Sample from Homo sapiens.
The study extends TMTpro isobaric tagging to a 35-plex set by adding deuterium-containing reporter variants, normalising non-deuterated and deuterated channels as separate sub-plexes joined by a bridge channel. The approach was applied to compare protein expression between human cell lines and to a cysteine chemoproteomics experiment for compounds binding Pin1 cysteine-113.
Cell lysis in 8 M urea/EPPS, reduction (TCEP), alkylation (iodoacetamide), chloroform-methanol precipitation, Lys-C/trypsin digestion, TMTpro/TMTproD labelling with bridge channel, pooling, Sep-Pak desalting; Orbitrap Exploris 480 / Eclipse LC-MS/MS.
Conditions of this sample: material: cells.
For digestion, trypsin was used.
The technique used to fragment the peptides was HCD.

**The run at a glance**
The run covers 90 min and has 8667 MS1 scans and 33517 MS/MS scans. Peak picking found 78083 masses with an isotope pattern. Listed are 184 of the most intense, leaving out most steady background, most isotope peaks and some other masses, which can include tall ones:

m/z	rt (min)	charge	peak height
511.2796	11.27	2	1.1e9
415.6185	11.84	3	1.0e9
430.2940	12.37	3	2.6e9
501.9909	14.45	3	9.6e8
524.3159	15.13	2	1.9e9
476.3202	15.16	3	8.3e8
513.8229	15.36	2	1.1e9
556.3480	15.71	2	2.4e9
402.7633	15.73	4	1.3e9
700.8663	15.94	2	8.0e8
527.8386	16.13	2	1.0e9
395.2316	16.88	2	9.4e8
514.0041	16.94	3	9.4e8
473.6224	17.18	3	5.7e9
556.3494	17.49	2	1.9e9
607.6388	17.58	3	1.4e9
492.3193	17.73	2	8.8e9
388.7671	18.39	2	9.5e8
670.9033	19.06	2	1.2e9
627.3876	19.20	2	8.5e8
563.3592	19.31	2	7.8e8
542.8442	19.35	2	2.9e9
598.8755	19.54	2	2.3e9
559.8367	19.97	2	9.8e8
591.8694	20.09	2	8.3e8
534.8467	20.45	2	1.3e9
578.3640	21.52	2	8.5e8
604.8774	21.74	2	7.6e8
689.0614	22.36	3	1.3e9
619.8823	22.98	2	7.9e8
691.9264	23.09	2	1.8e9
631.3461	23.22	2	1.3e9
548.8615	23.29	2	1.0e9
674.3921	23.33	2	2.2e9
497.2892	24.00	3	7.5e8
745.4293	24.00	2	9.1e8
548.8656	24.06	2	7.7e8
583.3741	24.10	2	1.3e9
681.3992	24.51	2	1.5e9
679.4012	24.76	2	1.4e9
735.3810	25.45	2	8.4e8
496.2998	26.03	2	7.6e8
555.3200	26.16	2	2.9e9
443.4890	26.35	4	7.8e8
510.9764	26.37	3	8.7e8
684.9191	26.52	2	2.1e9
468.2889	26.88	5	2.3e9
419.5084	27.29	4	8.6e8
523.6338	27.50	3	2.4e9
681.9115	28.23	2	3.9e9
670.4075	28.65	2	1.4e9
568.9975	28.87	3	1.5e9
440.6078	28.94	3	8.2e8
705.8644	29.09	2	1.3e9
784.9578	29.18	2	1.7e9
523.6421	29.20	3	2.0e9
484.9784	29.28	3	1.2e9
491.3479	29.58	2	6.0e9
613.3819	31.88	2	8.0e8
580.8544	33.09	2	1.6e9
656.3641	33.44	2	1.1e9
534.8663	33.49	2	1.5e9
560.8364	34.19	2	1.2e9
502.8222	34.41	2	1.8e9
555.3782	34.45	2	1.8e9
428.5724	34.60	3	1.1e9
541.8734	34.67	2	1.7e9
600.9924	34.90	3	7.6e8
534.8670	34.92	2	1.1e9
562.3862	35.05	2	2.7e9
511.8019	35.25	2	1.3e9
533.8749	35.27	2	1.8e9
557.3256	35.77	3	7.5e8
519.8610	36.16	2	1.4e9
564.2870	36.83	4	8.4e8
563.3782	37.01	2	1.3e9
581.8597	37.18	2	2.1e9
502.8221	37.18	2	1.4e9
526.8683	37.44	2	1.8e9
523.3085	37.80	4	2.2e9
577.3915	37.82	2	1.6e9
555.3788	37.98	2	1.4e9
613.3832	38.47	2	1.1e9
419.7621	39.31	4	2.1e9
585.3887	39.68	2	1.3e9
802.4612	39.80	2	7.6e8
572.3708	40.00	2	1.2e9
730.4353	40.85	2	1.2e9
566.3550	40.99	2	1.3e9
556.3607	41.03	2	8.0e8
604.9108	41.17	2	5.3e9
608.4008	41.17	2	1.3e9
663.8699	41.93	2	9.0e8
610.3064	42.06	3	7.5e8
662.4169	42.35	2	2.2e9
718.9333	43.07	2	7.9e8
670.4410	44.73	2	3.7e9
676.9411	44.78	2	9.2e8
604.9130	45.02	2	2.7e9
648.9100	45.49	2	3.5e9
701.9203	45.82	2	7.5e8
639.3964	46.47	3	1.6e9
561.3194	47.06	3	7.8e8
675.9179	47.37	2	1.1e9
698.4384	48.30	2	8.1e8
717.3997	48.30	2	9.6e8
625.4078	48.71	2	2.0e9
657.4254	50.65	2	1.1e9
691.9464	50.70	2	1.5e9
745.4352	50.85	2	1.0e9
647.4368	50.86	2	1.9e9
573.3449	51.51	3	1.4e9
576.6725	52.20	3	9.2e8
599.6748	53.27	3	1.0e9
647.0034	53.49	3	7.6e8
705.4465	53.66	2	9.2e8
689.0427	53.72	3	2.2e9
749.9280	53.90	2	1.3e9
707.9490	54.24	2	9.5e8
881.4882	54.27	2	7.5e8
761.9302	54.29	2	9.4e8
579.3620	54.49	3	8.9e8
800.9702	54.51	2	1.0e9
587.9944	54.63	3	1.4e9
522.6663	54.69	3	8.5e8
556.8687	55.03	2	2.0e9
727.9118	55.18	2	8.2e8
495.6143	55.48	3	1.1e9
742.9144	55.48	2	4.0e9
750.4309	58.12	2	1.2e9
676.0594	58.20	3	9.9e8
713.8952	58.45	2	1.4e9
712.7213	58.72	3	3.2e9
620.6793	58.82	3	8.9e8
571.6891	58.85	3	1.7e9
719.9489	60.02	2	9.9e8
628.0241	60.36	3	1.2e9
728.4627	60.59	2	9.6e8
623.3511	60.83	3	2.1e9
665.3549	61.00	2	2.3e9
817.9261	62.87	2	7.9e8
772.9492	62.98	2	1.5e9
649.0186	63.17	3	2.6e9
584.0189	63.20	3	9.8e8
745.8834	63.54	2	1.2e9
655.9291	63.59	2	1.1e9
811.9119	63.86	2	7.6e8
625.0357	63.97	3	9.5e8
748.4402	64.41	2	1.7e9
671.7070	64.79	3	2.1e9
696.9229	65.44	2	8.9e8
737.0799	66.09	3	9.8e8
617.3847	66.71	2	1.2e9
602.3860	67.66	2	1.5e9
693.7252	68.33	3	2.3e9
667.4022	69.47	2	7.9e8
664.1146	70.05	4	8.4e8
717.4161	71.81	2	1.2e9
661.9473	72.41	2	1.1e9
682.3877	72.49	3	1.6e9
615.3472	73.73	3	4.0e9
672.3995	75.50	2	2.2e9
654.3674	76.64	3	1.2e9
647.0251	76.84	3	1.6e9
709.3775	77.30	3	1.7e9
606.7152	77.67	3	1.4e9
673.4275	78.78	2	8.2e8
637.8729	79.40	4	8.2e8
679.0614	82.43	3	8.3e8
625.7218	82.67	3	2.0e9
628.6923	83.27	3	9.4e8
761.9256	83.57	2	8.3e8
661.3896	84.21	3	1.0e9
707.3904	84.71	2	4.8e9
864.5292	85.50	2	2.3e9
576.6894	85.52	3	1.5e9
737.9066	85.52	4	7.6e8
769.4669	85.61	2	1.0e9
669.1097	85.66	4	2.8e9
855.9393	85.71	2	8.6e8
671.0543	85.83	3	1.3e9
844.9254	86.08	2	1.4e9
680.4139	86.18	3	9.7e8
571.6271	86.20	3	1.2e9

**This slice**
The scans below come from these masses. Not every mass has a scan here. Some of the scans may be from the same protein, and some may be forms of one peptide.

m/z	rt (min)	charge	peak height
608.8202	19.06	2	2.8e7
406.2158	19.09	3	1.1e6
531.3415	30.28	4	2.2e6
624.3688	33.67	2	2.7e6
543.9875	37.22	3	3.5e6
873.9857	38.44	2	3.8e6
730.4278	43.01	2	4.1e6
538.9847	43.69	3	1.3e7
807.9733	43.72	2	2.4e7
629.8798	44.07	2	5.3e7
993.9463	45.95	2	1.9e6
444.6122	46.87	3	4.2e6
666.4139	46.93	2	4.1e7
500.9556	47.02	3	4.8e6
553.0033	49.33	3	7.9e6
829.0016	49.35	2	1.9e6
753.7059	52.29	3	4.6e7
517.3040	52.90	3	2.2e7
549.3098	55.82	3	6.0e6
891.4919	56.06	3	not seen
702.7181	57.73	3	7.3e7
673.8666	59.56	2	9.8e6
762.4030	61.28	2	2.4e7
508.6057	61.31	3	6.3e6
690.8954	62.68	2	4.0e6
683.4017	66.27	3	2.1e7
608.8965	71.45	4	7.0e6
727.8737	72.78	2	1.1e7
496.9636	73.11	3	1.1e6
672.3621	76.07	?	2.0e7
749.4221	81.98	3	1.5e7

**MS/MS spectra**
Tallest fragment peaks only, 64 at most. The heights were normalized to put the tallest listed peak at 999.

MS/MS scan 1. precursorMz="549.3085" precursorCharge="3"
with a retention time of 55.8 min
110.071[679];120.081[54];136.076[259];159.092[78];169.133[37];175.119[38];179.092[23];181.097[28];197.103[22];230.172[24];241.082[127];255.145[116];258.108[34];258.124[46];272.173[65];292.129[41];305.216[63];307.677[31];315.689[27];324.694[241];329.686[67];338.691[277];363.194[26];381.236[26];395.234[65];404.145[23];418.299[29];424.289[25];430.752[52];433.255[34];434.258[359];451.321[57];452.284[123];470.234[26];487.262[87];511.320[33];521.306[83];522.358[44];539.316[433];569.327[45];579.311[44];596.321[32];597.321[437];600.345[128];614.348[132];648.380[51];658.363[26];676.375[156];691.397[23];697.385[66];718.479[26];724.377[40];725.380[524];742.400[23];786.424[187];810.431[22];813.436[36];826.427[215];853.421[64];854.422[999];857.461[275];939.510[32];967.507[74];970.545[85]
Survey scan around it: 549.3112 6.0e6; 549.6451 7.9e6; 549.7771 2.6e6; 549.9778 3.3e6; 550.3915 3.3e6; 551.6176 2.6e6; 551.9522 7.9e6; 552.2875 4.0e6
Annotated peaks:
110.071	H immonium
120.081	F immonium
159.092	W immonium
175.119	y1
255.145	y2-17
258.124	internal AW
272.173	y2
305.216	intact tag
329.686	b3-18(2+)
338.691	b3(2+)
395.234	b4(2+)
424.289	a1
430.752	b5(2+)
452.284	b1
470.234	y4-17
487.262	y4
511.320	a2
521.306	b2-18
539.316	b2
600.345	y5
648.380	a3
658.363	b3-18
676.375	b3
786.424	y6
857.461	y7
970.545	y8
Suggested sequence: [TMTpro]-FSHLAWINTPR
Chance of being right: 99%
Next best: none found

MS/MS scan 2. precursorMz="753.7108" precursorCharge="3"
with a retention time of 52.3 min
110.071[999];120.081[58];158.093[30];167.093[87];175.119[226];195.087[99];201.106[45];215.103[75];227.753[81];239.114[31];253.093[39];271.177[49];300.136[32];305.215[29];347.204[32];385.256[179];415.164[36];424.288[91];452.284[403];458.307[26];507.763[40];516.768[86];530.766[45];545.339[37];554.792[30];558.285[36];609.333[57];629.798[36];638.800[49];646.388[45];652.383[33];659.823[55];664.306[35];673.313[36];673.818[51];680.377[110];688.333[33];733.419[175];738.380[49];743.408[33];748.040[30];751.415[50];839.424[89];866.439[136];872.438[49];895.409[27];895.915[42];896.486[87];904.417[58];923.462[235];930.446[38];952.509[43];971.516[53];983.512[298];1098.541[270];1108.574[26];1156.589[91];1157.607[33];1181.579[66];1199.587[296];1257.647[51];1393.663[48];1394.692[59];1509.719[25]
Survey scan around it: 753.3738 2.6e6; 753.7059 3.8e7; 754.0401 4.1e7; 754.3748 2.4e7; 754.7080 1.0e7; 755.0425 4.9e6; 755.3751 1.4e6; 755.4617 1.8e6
Annotated peaks:
110.071	H immonium
120.081	F immonium
158.093	y1-17
167.093	internal GH-28
175.119	y1
195.087	internal GH
239.114	internal HT
271.177	y2-17
300.136	internal PMA
305.215	intact tag
415.164	internal PMAD
424.288	a1
452.284	b1
458.307	y4
530.766	b7(2+)
545.339	y5
629.798	b9-18(2+)
638.800	b9(2+)
646.388	y6
652.383	a3
659.823	y12-18(2+)
673.313	b10-18(2+)
673.818	b10-18(2+)+i
680.377	b3
688.333	y13-18(2+)
733.419	y7
748.040	prec-17(3+)
751.415	b4
866.439	b5
895.409	y17-18(2+)
895.915	y17-17(2+)
896.486	y8
904.417	y17(2+)
923.462	b6
983.512	y9
1098.541	y10
1181.579	y11-18
1199.587	y11
1393.663	y13
Suggested sequence: [TMTpro]-FPMADGHTDSYSTSAVLR
Chance of being right: 99%
Next best: none found

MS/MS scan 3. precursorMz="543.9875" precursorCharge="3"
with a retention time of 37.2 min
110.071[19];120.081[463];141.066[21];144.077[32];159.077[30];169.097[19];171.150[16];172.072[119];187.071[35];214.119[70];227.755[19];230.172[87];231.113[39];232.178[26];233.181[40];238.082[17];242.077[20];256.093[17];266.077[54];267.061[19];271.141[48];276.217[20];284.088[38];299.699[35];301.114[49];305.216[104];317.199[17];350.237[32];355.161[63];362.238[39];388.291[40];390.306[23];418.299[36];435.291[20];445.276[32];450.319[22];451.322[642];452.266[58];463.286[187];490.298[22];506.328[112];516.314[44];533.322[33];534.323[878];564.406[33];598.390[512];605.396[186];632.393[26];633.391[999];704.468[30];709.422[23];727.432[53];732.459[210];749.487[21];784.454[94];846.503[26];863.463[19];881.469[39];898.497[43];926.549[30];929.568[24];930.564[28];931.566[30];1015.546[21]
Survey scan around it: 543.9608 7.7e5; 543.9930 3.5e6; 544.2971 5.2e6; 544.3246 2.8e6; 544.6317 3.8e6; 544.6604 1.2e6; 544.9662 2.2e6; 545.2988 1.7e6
Annotated peaks:
120.081	F immonium
144.077	internal NG-28
159.077	internal GE-28
172.072	internal NG
187.071	internal GE
214.119	internal VN
271.141	internal VNG
299.699	y2(2+)
301.114	internal NGE
305.216	intact tag
362.238	b1
435.291	a2
445.276	b2-18
451.322	y1
463.286	b2
506.328	a3
516.314	b3-18
534.323	b3
598.390	y2
605.396	a4
633.391	b4
704.468	a5
709.422	y3-18
727.432	y3
732.459	b5
784.454	y4
846.503	b6
881.469	y5-17
898.497	y5
1015.546	b8-17
Suggested sequence: [TMTpro]-GTAVVNGEFK[TMTpro]
Chance of being right: 99%
Next best: none found

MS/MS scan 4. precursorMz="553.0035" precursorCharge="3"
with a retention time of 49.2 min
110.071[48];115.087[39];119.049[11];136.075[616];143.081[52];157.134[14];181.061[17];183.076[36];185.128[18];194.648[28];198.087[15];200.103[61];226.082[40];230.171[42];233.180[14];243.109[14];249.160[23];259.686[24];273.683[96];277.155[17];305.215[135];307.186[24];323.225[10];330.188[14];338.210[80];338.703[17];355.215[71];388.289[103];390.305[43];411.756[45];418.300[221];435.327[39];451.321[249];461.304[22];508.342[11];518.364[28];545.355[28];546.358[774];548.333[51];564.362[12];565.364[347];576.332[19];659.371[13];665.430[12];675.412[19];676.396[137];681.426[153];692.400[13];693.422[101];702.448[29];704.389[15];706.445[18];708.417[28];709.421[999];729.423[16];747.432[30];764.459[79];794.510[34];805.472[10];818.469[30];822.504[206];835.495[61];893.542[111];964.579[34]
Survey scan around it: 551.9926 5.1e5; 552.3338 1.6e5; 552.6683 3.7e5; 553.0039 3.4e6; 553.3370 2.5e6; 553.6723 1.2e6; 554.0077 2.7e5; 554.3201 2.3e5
Annotated peaks:
115.087	internal AA-28
136.075	Y immonium
143.081	internal AA
157.134	internal LA-28
185.128	internal LA
200.103	internal AQ
243.109	internal QN
249.160	internal YL-28
277.155	internal YL
305.215	intact tag
338.703	y3-17(2+)
390.305	a1
418.300	b1
451.321	y1
518.364	a2
546.358	b2
548.333	y2-17
565.364	y2
675.412	y3-18
676.396	y3-17
681.426	a3
692.400	b3-17
693.422	y3
709.421	b3
747.432	y4-17
764.459	y4
794.510	a4
805.472	b4-17
818.469	y5-17
822.504	b4
835.495	y5
893.542	b5
964.579	b6
Suggested sequence: [TMTpro]-LQYLAAQNK[TMTpro]
Chance of being right: 99%
Next best: none found

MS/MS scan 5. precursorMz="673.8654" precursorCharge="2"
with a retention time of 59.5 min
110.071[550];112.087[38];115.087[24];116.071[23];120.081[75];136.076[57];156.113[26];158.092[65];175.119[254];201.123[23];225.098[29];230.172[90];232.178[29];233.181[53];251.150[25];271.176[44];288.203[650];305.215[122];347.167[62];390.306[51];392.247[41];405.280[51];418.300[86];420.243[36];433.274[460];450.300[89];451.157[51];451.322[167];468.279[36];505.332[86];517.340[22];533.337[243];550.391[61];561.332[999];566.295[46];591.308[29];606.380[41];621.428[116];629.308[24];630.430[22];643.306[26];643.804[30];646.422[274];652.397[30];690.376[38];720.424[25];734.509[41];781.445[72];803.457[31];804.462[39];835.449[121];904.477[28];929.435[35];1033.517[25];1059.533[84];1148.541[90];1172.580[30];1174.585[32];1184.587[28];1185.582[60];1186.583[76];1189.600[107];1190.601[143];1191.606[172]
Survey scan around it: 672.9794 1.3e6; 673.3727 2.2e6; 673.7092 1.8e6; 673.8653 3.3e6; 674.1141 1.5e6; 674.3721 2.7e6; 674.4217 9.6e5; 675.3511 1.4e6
Annotated peaks:
112.087	R-17 immonium
120.081	F immonium
136.076	Y immonium
158.092	y1-17
175.119	y1
271.176	y2-17
288.203	y2
305.215	intact tag
390.306	a1
418.300	b1
505.332	b2
566.295	y4
652.397	b3
781.445	b4
929.435	y7
1059.533	b6
Suggested sequence: [TMTpro]-ISFEYDLR
Chance of being right: 99%
Next best: none found

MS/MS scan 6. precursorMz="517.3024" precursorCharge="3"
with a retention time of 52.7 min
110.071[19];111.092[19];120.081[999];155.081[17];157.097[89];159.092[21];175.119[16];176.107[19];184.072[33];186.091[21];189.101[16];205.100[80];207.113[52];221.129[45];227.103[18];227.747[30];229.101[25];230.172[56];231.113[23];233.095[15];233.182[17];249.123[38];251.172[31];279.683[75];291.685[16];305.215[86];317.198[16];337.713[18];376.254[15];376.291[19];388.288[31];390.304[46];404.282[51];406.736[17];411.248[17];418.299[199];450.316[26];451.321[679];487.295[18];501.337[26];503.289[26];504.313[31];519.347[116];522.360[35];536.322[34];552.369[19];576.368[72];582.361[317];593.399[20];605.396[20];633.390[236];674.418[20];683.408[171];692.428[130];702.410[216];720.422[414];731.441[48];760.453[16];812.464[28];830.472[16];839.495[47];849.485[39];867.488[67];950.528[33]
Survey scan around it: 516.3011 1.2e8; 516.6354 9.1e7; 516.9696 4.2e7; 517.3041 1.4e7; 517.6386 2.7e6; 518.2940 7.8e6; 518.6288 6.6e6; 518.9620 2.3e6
Annotated peaks:
120.081	F immonium
205.100	internal TM-28
221.129	internal FT-28
231.113	internal FT-18
233.095	internal TM
249.123	internal FT
291.685	y2(2+)
305.215	intact tag
390.304	a1
406.736	y4-18(2+)
418.299	b1
451.321	y1
501.337	b2-18
519.347	b2
576.368	b3
582.361	y2
605.396	a4
633.390	b4
683.408	y3
692.428	a5
702.410	b5-18
720.422	b5
812.464	y4-18
830.472	y4
839.495	a6
849.485	b6-18
867.488	b6
950.528	b7-18
Suggested sequence: [TMTpro]-LTGGSFTMK[TMTpro]
Chance of being right: 99%
Next best: none found

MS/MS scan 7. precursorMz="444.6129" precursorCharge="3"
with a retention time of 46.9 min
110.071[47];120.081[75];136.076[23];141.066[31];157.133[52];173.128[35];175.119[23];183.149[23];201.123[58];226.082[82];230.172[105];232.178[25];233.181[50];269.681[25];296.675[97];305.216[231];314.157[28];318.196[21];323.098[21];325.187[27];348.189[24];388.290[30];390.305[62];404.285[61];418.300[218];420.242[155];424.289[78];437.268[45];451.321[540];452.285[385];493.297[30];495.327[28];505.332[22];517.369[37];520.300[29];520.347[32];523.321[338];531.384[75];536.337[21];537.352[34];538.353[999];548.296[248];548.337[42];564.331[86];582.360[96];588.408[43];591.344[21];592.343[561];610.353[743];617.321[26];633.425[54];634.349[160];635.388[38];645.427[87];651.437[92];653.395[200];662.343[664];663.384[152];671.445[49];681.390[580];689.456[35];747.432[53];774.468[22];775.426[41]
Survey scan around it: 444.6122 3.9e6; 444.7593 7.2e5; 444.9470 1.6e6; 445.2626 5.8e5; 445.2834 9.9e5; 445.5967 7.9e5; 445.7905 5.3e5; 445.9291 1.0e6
Annotated peaks:
120.081	F immonium
173.128	internal LS-28
201.123	internal LS
269.681	y2(2+)
305.216	intact tag
424.289	a1
451.321	y1
452.285	b1
495.327	a2
520.347	y2-18
523.321	b2
538.353	y2
582.360	a3
592.343	b3-18
610.353	b3
633.425	y3-18
651.437	y3
653.395	a4
663.384	b4-18
681.390	b4
Suggested sequence: [TMTpro]-FASALSK[TMTpro]
Chance of being right: 98%
Next best: none found

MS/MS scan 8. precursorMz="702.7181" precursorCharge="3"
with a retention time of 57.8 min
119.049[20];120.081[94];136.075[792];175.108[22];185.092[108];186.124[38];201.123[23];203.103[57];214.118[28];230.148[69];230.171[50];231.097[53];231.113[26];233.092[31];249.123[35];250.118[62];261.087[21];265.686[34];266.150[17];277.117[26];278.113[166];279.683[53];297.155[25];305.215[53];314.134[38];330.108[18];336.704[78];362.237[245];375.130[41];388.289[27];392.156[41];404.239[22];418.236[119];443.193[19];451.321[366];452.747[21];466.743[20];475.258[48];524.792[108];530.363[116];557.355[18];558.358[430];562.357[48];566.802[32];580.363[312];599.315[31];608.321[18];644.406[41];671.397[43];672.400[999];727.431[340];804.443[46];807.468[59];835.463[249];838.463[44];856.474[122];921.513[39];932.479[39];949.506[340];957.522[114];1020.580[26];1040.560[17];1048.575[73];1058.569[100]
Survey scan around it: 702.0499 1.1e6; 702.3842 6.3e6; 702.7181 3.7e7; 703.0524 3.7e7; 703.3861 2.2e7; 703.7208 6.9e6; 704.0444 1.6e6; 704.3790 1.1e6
Annotated peaks:
120.081	F immonium
136.075	Y immonium
175.108	internal TT-28
185.092	internal TT-18
186.124	internal VN-28
201.123	internal VT
203.103	internal TT
214.118	internal VN
231.097	internal TE
249.123	internal EF-28
250.118	internal NY-28
277.117	internal EF
278.113	internal NY
305.215	intact tag
362.237	b1
392.156	internal NYN
451.321	y1
530.363	a3
558.358	b3
562.357	y2-18
580.363	y2
644.406	a4
672.400	b4
727.431	y3
807.468	a5
835.463	b5
838.463	y4-18
856.474	y4
921.513	a6
932.479	b6-17
949.506	b6
957.522	y5
1020.580	a7
1040.560	y6-18
1048.575	b7
1058.569	y6
Suggested sequence: [TMTpro]-GPVNYNVTTEFEK[TMTpro]
Chance of being right: 99%
Next best: none found

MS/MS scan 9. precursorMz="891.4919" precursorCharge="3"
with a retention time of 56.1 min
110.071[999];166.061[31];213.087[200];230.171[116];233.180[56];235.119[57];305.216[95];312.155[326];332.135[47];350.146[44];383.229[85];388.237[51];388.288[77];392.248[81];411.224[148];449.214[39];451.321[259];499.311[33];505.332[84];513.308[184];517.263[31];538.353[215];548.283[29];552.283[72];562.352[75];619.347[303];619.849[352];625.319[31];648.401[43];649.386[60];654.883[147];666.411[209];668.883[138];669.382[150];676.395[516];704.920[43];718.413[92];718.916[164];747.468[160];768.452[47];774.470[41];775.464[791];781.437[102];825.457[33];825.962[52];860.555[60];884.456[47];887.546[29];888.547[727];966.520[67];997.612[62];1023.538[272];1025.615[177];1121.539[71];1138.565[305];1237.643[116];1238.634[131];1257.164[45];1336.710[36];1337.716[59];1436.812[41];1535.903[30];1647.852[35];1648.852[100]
Annotated peaks:
110.071	H immonium
213.087	internal PD
235.119	internal HP
305.216	intact tag
312.155	internal PDV
350.146	internal HPD
392.248	b1
411.224	internal PDVV
449.214	internal HPDV
451.321	y1
505.332	b2
513.308	b7(2+)
538.353	y2
562.352	b3
619.347	b9(2+)
619.849	b9(2+)+i
625.319	internal PDVVVN[Deamidated]
648.401	y3-18
649.386	y3-17
666.411	y3
668.883	b10(2+)
669.382	b10(2+)+i
676.395	b4
718.413	b11(2+)
747.468	a5
775.464	b5
781.437	y4
825.457	b13(2+)
825.962	b13(2+)+i
860.555	a6
888.547	b6
966.520	y6
997.612	a7
1023.538	y7
1025.615	b7
1121.539	y8-17
1138.565	y8
1237.643	y9
1336.710	y10
1647.852	y13
Suggested sequence: [TMTpro]-SLGNVIHPDVVVN[Deamidated]GGQDQSK[TMTpro]
Chance of being right: 99%
Next best: none found

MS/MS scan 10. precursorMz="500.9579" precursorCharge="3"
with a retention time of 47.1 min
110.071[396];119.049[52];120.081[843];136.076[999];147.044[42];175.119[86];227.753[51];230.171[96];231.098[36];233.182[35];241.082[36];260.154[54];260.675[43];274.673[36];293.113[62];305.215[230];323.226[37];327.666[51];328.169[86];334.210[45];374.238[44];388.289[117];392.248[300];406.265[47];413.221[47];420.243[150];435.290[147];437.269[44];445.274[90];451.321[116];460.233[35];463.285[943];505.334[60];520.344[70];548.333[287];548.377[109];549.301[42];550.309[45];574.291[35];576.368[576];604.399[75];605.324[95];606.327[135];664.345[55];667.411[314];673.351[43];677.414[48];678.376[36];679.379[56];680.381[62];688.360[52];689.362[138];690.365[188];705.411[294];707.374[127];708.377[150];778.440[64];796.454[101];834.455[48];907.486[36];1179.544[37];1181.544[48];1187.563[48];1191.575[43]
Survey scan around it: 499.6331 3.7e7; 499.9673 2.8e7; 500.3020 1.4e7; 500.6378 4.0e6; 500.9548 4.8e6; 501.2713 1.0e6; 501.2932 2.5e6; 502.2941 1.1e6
Annotated peaks:
120.081	F immonium
260.675	y2(2+)
305.215	intact tag
334.210	y3(2+)
392.248	b1
435.290	a2
445.274	b2-18
451.321	y1
463.285	b2
520.344	y2
548.377	a3
576.368	b3
667.411	y3
677.414	a4
705.411	b4
778.440	y4-18
796.454	y4
834.455	b5
907.486	y5-18
Suggested sequence: [TMTpro]-SALEEFS[Dehydrated]K[TMTpro]
Chance of being right: 90%
Next best: none found

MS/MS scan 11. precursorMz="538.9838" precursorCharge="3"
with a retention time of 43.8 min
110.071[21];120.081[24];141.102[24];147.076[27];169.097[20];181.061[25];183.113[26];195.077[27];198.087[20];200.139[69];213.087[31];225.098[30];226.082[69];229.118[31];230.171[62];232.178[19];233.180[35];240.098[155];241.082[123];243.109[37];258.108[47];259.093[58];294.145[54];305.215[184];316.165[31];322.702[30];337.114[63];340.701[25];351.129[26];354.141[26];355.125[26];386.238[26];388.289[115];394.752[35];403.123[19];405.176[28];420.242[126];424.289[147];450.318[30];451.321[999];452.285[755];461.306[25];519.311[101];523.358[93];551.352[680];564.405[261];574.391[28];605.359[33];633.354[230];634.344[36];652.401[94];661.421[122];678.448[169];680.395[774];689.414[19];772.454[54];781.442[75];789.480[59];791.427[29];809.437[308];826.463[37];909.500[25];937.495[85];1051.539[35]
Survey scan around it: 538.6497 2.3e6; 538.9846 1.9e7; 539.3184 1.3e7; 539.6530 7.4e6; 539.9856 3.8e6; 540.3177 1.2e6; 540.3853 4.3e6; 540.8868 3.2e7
Annotated peaks:
120.081	F immonium
229.118	internal VE
240.098	internal EQ-18
241.082	internal EE-18
243.109	internal QN
258.108	internal EQ
259.093	internal EE
305.215	intact tag
424.289	a1
451.321	y1
452.285	b1
523.358	a2
551.352	b2
564.405	y2
652.401	a3
661.421	y3-17
678.448	y3
680.395	b3
781.442	a4
789.480	y4-17
791.427	b4-18
809.437	b4
909.500	a5
937.495	b5
1051.539	b6
Suggested sequence: [TMTpro]-FVEEQNLK[TMTpro]
Chance of being right: 99%
Next best: none found

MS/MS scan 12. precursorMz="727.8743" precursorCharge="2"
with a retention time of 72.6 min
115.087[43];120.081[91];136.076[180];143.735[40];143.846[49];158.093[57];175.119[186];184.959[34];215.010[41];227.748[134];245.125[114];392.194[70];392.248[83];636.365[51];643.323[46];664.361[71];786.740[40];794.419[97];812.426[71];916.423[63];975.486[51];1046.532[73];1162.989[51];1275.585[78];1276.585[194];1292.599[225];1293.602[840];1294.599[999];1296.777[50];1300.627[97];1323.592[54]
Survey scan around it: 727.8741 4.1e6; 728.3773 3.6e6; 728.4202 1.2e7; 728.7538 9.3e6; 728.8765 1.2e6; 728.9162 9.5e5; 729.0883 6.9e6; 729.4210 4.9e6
Annotated peaks:
120.081	F immonium
136.076	Y immonium
158.093	y1-17
175.119	y1
245.125	y2-17
392.194	y3-17
392.248	b1
643.323	y5
794.419	b4-18
812.426	b4
916.423	y7
975.486	b5
1046.532	b6
Suggested sequence: [TMTpro]-SFWSYAFSR
Chance of being right: 99%
Next best: none found

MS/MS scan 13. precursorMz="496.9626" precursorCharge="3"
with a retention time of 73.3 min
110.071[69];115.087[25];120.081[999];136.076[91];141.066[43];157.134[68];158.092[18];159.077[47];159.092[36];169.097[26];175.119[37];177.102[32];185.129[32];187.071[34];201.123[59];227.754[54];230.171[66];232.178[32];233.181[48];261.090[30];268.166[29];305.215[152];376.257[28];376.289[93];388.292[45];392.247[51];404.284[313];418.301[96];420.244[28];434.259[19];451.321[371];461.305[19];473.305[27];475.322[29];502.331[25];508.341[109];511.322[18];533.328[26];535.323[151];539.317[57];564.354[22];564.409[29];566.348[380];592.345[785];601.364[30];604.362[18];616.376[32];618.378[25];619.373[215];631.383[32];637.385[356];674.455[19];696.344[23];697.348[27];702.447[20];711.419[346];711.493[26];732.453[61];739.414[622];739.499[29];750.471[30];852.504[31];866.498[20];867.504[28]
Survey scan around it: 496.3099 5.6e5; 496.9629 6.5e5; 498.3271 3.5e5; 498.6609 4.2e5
Annotated peaks:
120.081	F immonium
157.134	internal LA-28
159.077	internal AD-28
185.129	internal LA
187.071	internal AD
305.215	intact tag
376.289	a1
404.284	b1
451.321	y1
535.323	b2
564.354	a3
566.348	y2
592.345	b3
619.373	y3-18
637.385	y3
711.419	a4
732.453	y4-18
739.414	b4
750.471	y4
852.504	b5
Suggested sequence: [TMTpro]-VMGFLADK[TMTpro]
Chance of being right: 99%
Next best: none found

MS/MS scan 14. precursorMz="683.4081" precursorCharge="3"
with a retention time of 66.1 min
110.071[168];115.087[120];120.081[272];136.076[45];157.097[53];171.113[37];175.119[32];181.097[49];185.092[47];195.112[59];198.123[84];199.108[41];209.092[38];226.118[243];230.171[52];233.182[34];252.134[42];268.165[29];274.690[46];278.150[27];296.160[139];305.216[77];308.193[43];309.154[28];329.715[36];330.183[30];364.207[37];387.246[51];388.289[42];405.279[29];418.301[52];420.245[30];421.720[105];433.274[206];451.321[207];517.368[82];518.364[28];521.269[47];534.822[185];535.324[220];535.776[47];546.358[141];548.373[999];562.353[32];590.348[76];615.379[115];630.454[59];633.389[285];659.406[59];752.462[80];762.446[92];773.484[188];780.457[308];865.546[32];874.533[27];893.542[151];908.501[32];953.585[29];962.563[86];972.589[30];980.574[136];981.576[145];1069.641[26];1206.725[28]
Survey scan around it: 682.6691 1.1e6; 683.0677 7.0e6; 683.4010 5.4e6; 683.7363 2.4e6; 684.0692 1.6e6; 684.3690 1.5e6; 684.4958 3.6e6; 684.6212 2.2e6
Annotated peaks:
120.081	F immonium
157.097	internal SP-28
171.113	internal PT-28
181.097	internal PT-18
185.092	internal SP
195.112	internal PP
198.123	internal PQ-28
199.108	internal PT
226.118	internal PQ
274.690	y2(2+)
278.150	internal PPT-18
296.160	internal PPT
305.216	intact tag
387.246	y4(2+)
405.279	a1
433.274	b1
451.321	y1
518.364	a2
521.269	internal PPTPQ
534.822	y7(2+)
535.324	y7(2+)+i
546.358	b2
548.373	y2
615.379	b3-18
633.389	b3
659.406	y3-17
752.462	a4
762.446	b4-18
773.484	y4
780.457	b4
865.546	a5
874.533	y5
893.542	b5
962.563	b6-18
980.574	b6
981.576	b6+i
Suggested sequence: [TMTpro]-QLSFISPPTPQPK[TMTpro]
Chance of being right: 99%
Next best: none found

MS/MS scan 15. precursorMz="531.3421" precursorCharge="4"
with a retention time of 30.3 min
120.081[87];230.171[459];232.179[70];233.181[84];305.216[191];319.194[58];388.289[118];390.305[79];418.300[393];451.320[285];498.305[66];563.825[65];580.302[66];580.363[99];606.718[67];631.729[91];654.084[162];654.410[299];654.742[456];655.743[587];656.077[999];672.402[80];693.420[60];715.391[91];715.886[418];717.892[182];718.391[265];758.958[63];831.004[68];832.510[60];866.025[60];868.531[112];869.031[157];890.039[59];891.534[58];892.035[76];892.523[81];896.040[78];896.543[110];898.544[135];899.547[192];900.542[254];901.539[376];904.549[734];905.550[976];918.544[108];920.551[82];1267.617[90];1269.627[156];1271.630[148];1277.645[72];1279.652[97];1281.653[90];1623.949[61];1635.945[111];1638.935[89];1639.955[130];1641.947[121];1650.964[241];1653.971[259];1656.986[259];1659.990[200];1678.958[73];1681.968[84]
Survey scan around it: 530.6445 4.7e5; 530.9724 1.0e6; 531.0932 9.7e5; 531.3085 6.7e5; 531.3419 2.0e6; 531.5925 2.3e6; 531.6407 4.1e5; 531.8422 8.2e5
Annotated peaks:
305.216	intact tag
451.320	y1
498.305	b3(2+)
563.825	b4(2+)
693.420	y6(2+)
Suggested sequence: [TMTpro]-K[TMTpro]EEMLK[TMTpro]K[TMTpro]
Chance of being right: 90%
Next best: none found

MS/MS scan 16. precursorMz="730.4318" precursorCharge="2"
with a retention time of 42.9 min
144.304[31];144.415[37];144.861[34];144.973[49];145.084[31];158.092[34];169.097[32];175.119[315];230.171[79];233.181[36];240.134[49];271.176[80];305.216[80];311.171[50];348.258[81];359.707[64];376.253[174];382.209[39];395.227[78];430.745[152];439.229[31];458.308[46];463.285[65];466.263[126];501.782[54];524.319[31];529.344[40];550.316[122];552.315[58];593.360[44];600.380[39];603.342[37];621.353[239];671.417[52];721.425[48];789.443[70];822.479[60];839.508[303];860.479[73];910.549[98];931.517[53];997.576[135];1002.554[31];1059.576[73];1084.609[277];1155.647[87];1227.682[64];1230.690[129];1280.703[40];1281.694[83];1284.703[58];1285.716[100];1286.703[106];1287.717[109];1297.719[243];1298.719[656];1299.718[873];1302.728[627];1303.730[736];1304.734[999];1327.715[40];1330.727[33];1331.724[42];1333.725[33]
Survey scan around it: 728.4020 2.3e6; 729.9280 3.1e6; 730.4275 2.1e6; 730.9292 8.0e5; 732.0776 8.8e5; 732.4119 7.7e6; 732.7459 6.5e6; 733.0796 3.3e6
Annotated peaks:
158.092	y1-17
175.119	y1
240.134	internal APA
271.176	y2-17
305.216	intact tag
311.171	internal APAA
348.258	a1
376.253	b1
382.209	internal PAAAA
439.229	internal PAAAAG
458.308	y4
463.285	b2
529.344	y5
550.316	b3
593.360	a4
600.380	y6
603.342	b4-18
621.353	b4
671.417	y7
721.425	prec-18(2+)
789.443	b6
822.479	y9-17
839.508	y9
860.479	b7
910.549	y10
931.517	b8
997.576	y11
1002.554	b9
1059.576	b10
1084.609	y12
Suggested sequence: [TMTpro]-ASSAPAAAAGLLR
Chance of being right: 99%
Next best: none found

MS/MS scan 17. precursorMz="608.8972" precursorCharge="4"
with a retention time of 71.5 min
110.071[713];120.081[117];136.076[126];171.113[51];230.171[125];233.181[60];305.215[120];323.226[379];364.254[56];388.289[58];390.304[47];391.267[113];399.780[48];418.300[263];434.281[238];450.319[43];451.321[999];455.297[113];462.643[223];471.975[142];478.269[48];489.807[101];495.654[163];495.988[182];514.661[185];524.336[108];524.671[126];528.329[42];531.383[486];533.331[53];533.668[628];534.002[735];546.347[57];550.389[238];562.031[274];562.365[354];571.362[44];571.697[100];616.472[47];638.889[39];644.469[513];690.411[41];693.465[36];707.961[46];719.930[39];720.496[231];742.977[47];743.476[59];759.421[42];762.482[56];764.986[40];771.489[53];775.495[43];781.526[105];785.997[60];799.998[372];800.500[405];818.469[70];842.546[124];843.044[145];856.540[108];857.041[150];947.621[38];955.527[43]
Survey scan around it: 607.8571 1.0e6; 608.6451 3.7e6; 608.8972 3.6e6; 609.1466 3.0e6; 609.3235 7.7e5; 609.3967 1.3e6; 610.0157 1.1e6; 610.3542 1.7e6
Annotated peaks: none made
Suggested sequence: no peptide assigned

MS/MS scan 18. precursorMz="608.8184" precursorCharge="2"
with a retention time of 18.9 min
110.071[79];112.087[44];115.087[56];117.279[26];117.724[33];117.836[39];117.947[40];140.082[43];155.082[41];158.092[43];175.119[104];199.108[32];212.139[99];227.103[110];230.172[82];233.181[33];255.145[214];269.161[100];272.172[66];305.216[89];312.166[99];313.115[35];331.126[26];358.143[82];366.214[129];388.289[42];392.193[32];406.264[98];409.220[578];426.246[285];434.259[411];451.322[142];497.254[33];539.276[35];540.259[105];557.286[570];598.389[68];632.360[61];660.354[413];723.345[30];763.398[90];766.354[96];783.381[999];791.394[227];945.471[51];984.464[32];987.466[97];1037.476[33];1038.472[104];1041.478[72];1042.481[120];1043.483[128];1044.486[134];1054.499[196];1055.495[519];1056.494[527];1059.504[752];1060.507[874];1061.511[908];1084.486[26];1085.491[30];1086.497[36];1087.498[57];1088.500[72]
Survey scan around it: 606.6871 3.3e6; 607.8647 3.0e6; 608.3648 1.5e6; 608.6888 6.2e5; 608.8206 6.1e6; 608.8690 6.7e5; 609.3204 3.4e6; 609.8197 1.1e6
Annotated peaks:
112.087	R-17 immonium
155.082	internal PG
158.092	y1-17
175.119	y1
199.108	internal PE-28
227.103	internal PE
255.145	y2-17
272.172	y2
305.216	intact tag
312.166	y3-17
358.143	internal PEM
392.193	y7(2+)
406.264	a1
409.220	y4-17
426.246	y4
434.259	b1
540.259	y5-17
557.286	y5
632.360	a3
660.354	b3
763.398	a4
766.354	y7-17
783.381	y7
791.394	b4
945.471	b6
Suggested sequence: [TMTpro]-EPEMPGPR
Chance of being right: 99%
Next best: none found

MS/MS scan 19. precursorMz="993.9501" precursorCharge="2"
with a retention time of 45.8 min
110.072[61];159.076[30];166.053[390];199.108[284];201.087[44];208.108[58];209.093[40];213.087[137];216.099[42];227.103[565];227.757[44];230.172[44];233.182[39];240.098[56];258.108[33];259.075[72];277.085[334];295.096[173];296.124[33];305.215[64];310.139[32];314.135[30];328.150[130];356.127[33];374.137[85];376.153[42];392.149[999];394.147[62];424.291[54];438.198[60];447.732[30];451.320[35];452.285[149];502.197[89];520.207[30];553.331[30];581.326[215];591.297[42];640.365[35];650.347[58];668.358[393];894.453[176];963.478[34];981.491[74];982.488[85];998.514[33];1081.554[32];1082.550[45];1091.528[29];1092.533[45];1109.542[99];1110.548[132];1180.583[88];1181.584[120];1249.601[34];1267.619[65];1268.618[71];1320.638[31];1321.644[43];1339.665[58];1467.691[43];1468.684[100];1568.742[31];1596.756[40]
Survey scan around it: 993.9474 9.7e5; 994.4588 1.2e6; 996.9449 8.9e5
Annotated peaks:
159.076	internal AS
166.053	y1
199.108	internal PE-28
201.087	internal AE
209.093	internal PE-18
216.099	internal SQ
227.103	internal PE
240.098	internal EQ-18
258.108	internal EQ
277.085	y2-18
295.096	y2
296.124	internal ESP-18
305.215	intact tag
314.135	internal ESP
328.150	y3-64
374.137	y3-18
392.149	y3
424.291	a1
452.285	b1
502.197	y4-18
520.207	y4
553.331	a2
581.326	b2
640.365	a3
650.347	b3-18
668.358	b3
894.453	b5
963.478	b6-18
981.491	b6
982.488	b6+i
1081.554	a7
1091.528	b7-18
1109.542	b7
1110.548	b7+i
1180.583	b8
1181.584	b8+i
1249.601	b9-18
1267.619	b9
1268.618	b9+i
1320.638	b10-18
1321.644	b10-18+i
1467.691	b11
Suggested sequence: [TMTpro]-FESPESQASAEQPEM[Oxidation]
Chance of being right: 99%
Next best: none found

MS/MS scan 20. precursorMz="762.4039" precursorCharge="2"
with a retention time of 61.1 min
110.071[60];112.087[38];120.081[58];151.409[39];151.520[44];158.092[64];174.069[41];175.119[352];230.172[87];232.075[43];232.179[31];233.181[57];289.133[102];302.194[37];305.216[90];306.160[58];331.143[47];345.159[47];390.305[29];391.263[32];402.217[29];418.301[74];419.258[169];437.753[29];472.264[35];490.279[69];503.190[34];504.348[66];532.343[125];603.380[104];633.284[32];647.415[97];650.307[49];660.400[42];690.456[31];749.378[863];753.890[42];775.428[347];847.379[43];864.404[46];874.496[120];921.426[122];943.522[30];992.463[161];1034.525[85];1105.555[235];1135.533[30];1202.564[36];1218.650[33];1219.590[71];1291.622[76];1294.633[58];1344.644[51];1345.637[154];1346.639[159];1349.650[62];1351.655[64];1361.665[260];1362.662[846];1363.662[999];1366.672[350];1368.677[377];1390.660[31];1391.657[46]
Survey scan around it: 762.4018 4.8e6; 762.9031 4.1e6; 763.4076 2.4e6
Annotated peaks:
112.087	R-17 immonium
158.092	y1-17
175.119	y1
232.075	internal C[Carbamidomethyl]A
289.133	y2-17
305.216	intact tag
306.160	y2
331.143	internal VC[Carbamidomethyl]A
345.159	internal C[Carbamidomethyl]AI
391.263	a1
402.217	y3-17
419.258	b1
490.279	y4
504.348	a2
532.343	b2
603.380	b3
633.284	y5-17
650.307	y5
660.400	b4
749.378	y6
753.890	prec-17(2+)
775.428	b5
847.379	y7-17
864.404	y7
874.496	b6
921.426	y8
992.463	y9
1034.525	b7
1105.555	b8
1218.650	b9
Suggested sequence: [TMTpro]-NLAGDVC[Carbamidomethyl]AIMR
Chance of being right: 99%
Next best: none found

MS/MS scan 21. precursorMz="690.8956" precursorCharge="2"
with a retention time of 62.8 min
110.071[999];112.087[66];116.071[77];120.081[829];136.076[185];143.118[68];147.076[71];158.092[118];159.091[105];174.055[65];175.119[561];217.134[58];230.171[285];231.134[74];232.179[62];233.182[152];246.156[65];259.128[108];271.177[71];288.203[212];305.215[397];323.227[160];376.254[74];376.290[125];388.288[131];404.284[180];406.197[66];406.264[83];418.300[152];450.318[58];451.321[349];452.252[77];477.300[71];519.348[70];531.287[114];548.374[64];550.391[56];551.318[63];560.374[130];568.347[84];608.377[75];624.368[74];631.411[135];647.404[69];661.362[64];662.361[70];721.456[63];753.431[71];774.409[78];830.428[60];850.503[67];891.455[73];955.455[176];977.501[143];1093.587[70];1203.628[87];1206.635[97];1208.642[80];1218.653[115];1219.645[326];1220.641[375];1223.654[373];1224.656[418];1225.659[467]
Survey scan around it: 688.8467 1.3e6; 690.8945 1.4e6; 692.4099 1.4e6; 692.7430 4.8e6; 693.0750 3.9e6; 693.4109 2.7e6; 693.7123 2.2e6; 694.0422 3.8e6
Annotated peaks:
112.087	R-17 immonium
120.081	F immonium
158.092	y1-17
175.119	y1
271.177	y2-17
288.203	y2
305.215	intact tag
376.290	a1
404.284	b1
531.287	y4
608.377	b3
721.456	b4
830.428	y7
850.503	b5
977.501	y8
1093.587	b7
Suggested sequence: [TMTpro]-VFGLENELR
Chance of being right: 99%
Next best: none found

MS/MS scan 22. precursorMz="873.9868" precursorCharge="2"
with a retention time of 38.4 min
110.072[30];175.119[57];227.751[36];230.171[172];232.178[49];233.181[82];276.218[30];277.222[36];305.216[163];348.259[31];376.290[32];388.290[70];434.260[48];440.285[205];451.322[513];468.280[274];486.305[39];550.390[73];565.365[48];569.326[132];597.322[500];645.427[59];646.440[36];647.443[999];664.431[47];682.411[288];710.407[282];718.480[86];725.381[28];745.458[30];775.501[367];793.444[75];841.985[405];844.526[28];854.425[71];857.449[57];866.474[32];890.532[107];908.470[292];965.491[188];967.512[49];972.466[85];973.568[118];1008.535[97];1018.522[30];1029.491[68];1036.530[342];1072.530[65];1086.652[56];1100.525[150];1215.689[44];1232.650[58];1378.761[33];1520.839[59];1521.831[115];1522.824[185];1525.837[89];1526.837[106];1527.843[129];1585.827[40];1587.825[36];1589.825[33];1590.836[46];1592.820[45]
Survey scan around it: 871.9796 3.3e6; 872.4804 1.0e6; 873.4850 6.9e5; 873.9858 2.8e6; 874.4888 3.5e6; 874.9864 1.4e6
Annotated peaks:
305.216	intact tag
440.285	a1
451.322	y1
468.280	b1
550.390	y2
569.326	a2
597.322	b2
647.443	y3
682.411	a3
710.407	b3
718.480	y4
775.501	y5
793.444	b4-64
841.985	prec-64(2+)
857.449	b4
890.532	y6
908.470	b5-64
965.491	b6-64
972.466	b5
973.568	y7-64
1029.491	b6
1036.530	b7-64
1072.530	a7
1086.652	y8-64
1100.525	b7
1215.689	y9-64
1232.650	b9-64
Suggested sequence: [TMTpro]-YEIM[Oxidation]DGAPVK[TMTpro]
Chance of being right: 99%
Next best: none found

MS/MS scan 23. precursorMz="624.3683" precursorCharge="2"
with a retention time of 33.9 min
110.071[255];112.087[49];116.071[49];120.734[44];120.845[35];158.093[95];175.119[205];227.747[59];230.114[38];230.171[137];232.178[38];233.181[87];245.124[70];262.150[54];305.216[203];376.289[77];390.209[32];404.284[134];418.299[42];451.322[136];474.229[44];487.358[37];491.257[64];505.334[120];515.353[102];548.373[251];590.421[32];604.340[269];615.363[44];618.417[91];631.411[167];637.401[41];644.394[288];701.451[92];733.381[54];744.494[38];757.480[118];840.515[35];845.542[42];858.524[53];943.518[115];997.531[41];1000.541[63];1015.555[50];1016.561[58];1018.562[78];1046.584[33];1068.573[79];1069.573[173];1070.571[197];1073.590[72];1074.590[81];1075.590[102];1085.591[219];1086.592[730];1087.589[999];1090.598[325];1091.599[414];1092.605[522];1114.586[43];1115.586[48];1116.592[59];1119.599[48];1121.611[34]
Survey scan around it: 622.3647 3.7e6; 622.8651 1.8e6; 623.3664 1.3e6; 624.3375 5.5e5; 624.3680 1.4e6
Annotated peaks:
112.087	R-17 immonium
158.093	y1-17
175.119	y1
245.124	y2-17
262.150	y2
305.216	intact tag
390.209	y3
474.229	y4-17
487.358	a2
491.257	y4
515.353	b2
604.340	y5
615.363	prec-18(2+)
644.394	b3
733.381	y6
757.480	b4
840.515	b5-18
858.524	b5
Suggested sequence: [TMTpro]-PLELTQSR
Chance of being right: 99%
Next best: none found

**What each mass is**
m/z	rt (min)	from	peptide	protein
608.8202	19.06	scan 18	[TMTpro]-EPEMPGPR	DEK
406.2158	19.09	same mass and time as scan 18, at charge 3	[TMTpro]-EPEMPGPR	DEK
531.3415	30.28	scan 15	[TMTpro]-K[TMTpro]EEMLK[TMTpro]K[TMTpro]	DEK
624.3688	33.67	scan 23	[TMTpro]-PLELTQSR	PFKFB3
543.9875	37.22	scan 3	[TMTpro]-GTAVVNGEFK[TMTpro]	PRDX3
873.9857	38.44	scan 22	[TMTpro]-YEIM[Oxidation]DGAPVK[TMTpro]	VPS26A
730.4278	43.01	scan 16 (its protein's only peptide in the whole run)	[TMTpro]-ASSAPAAAAGLLR	MAP3K1 (rests on one peptide)
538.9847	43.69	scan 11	[TMTpro]-FVEEQNLK[TMTpro]	PFKFB3
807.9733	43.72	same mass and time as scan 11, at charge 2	[TMTpro]-FVEEQNLK[TMTpro]	PFKFB3
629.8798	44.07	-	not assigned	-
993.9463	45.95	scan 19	[TMTpro]-FESPESQASAEQPEM[Oxidation]	VPS26A
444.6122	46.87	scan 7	[TMTpro]-FASALSK[TMTpro]	PFKFB3
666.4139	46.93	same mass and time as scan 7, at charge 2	[TMTpro]-FASALSK[TMTpro]	PFKFB3
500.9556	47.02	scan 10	[TMTpro]-SALEEFS[Dehydrated]K[TMTpro]	SMARCC2
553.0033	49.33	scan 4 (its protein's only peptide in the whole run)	[TMTpro]-LQYLAAQNK[TMTpro]	EVI5L (rests on one peptide)
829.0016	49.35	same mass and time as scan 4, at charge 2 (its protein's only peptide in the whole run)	[TMTpro]-LQYLAAQNK[TMTpro]	EVI5L (rests on one peptide)
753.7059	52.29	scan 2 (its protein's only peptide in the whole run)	[TMTpro]-FPMADGHTDSYSTSAVLR	PPFIA1 (rests on one peptide)
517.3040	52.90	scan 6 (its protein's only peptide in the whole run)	[TMTpro]-LTGGSFTMK[TMTpro]	PHIP (rests on one peptide)
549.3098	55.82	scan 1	[TMTpro]-FSHLAWINTPR	PRDX3
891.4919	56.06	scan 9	[TMTpro]-SLGNVIHPDVVVN[Deamidated]GGQDQSK[TMTpro]	IARS2
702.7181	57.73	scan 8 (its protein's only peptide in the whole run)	[TMTpro]-GPVNYNVTTEFEK[TMTpro]	GPALPP1 (rests on one peptide)
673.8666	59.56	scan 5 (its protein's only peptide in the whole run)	[TMTpro]-ISFEYDLR	CDC45 (rests on one peptide)
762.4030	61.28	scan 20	[TMTpro]-NLAGDVC[Carbamidomethyl]AIMR	SMARCC2
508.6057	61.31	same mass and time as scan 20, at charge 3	[TMTpro]-NLAGDVC[Carbamidomethyl]AIMR	SMARCC2
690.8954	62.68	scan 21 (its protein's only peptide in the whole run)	[TMTpro]-VFGLENELR	CCDC77 (rests on one peptide)
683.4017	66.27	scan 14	[TMTpro]-QLSFISPPTPQPK[TMTpro]	PRPF3
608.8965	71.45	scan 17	not assigned	-
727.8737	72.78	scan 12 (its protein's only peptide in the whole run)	[TMTpro]-SFWSYAFSR	SLC43A3 (rests on one peptide)
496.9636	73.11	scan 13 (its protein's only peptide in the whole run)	[TMTpro]-VMGFLADK[TMTpro]	CPSF3 (rests on one peptide)
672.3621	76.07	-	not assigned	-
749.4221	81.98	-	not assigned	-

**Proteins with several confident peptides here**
- Scans 1 and 3: 2 peptides of Thioredoxin-dependent peroxide reductase, mitochondrial (PRDX3, P30048). These scans cover residues 74-83 and 138-148 of its 256 residues.
- Scans 7, 11 and 23: 3 peptides of 6-phosphofructo-2-kinase/fructose-2,6-bisphosphatase 3 (PFKFB3, Q16875). These scans cover residues 2-9 and 278-292 of its 520 residues.
- Scans 10 and 20: 2 peptides of SWI/SNF complex subunit SMARCC2 (SMARCC2, Q8TAQ2). These scans cover residues 489-499 and 695-702 of its 1214 residues.
- Scans 15 and 18: 2 peptides of Protein DEK (DEK, P35659). These scans cover residues 22-29 and 145-151 of its 375 residues.
- Scans 19 and 22: 2 peptides of Vacuolar protein sorting-associated protein 26A (VPS26A, O75436). These scans cover residues 233-242 and 313-327 of its 327 residues.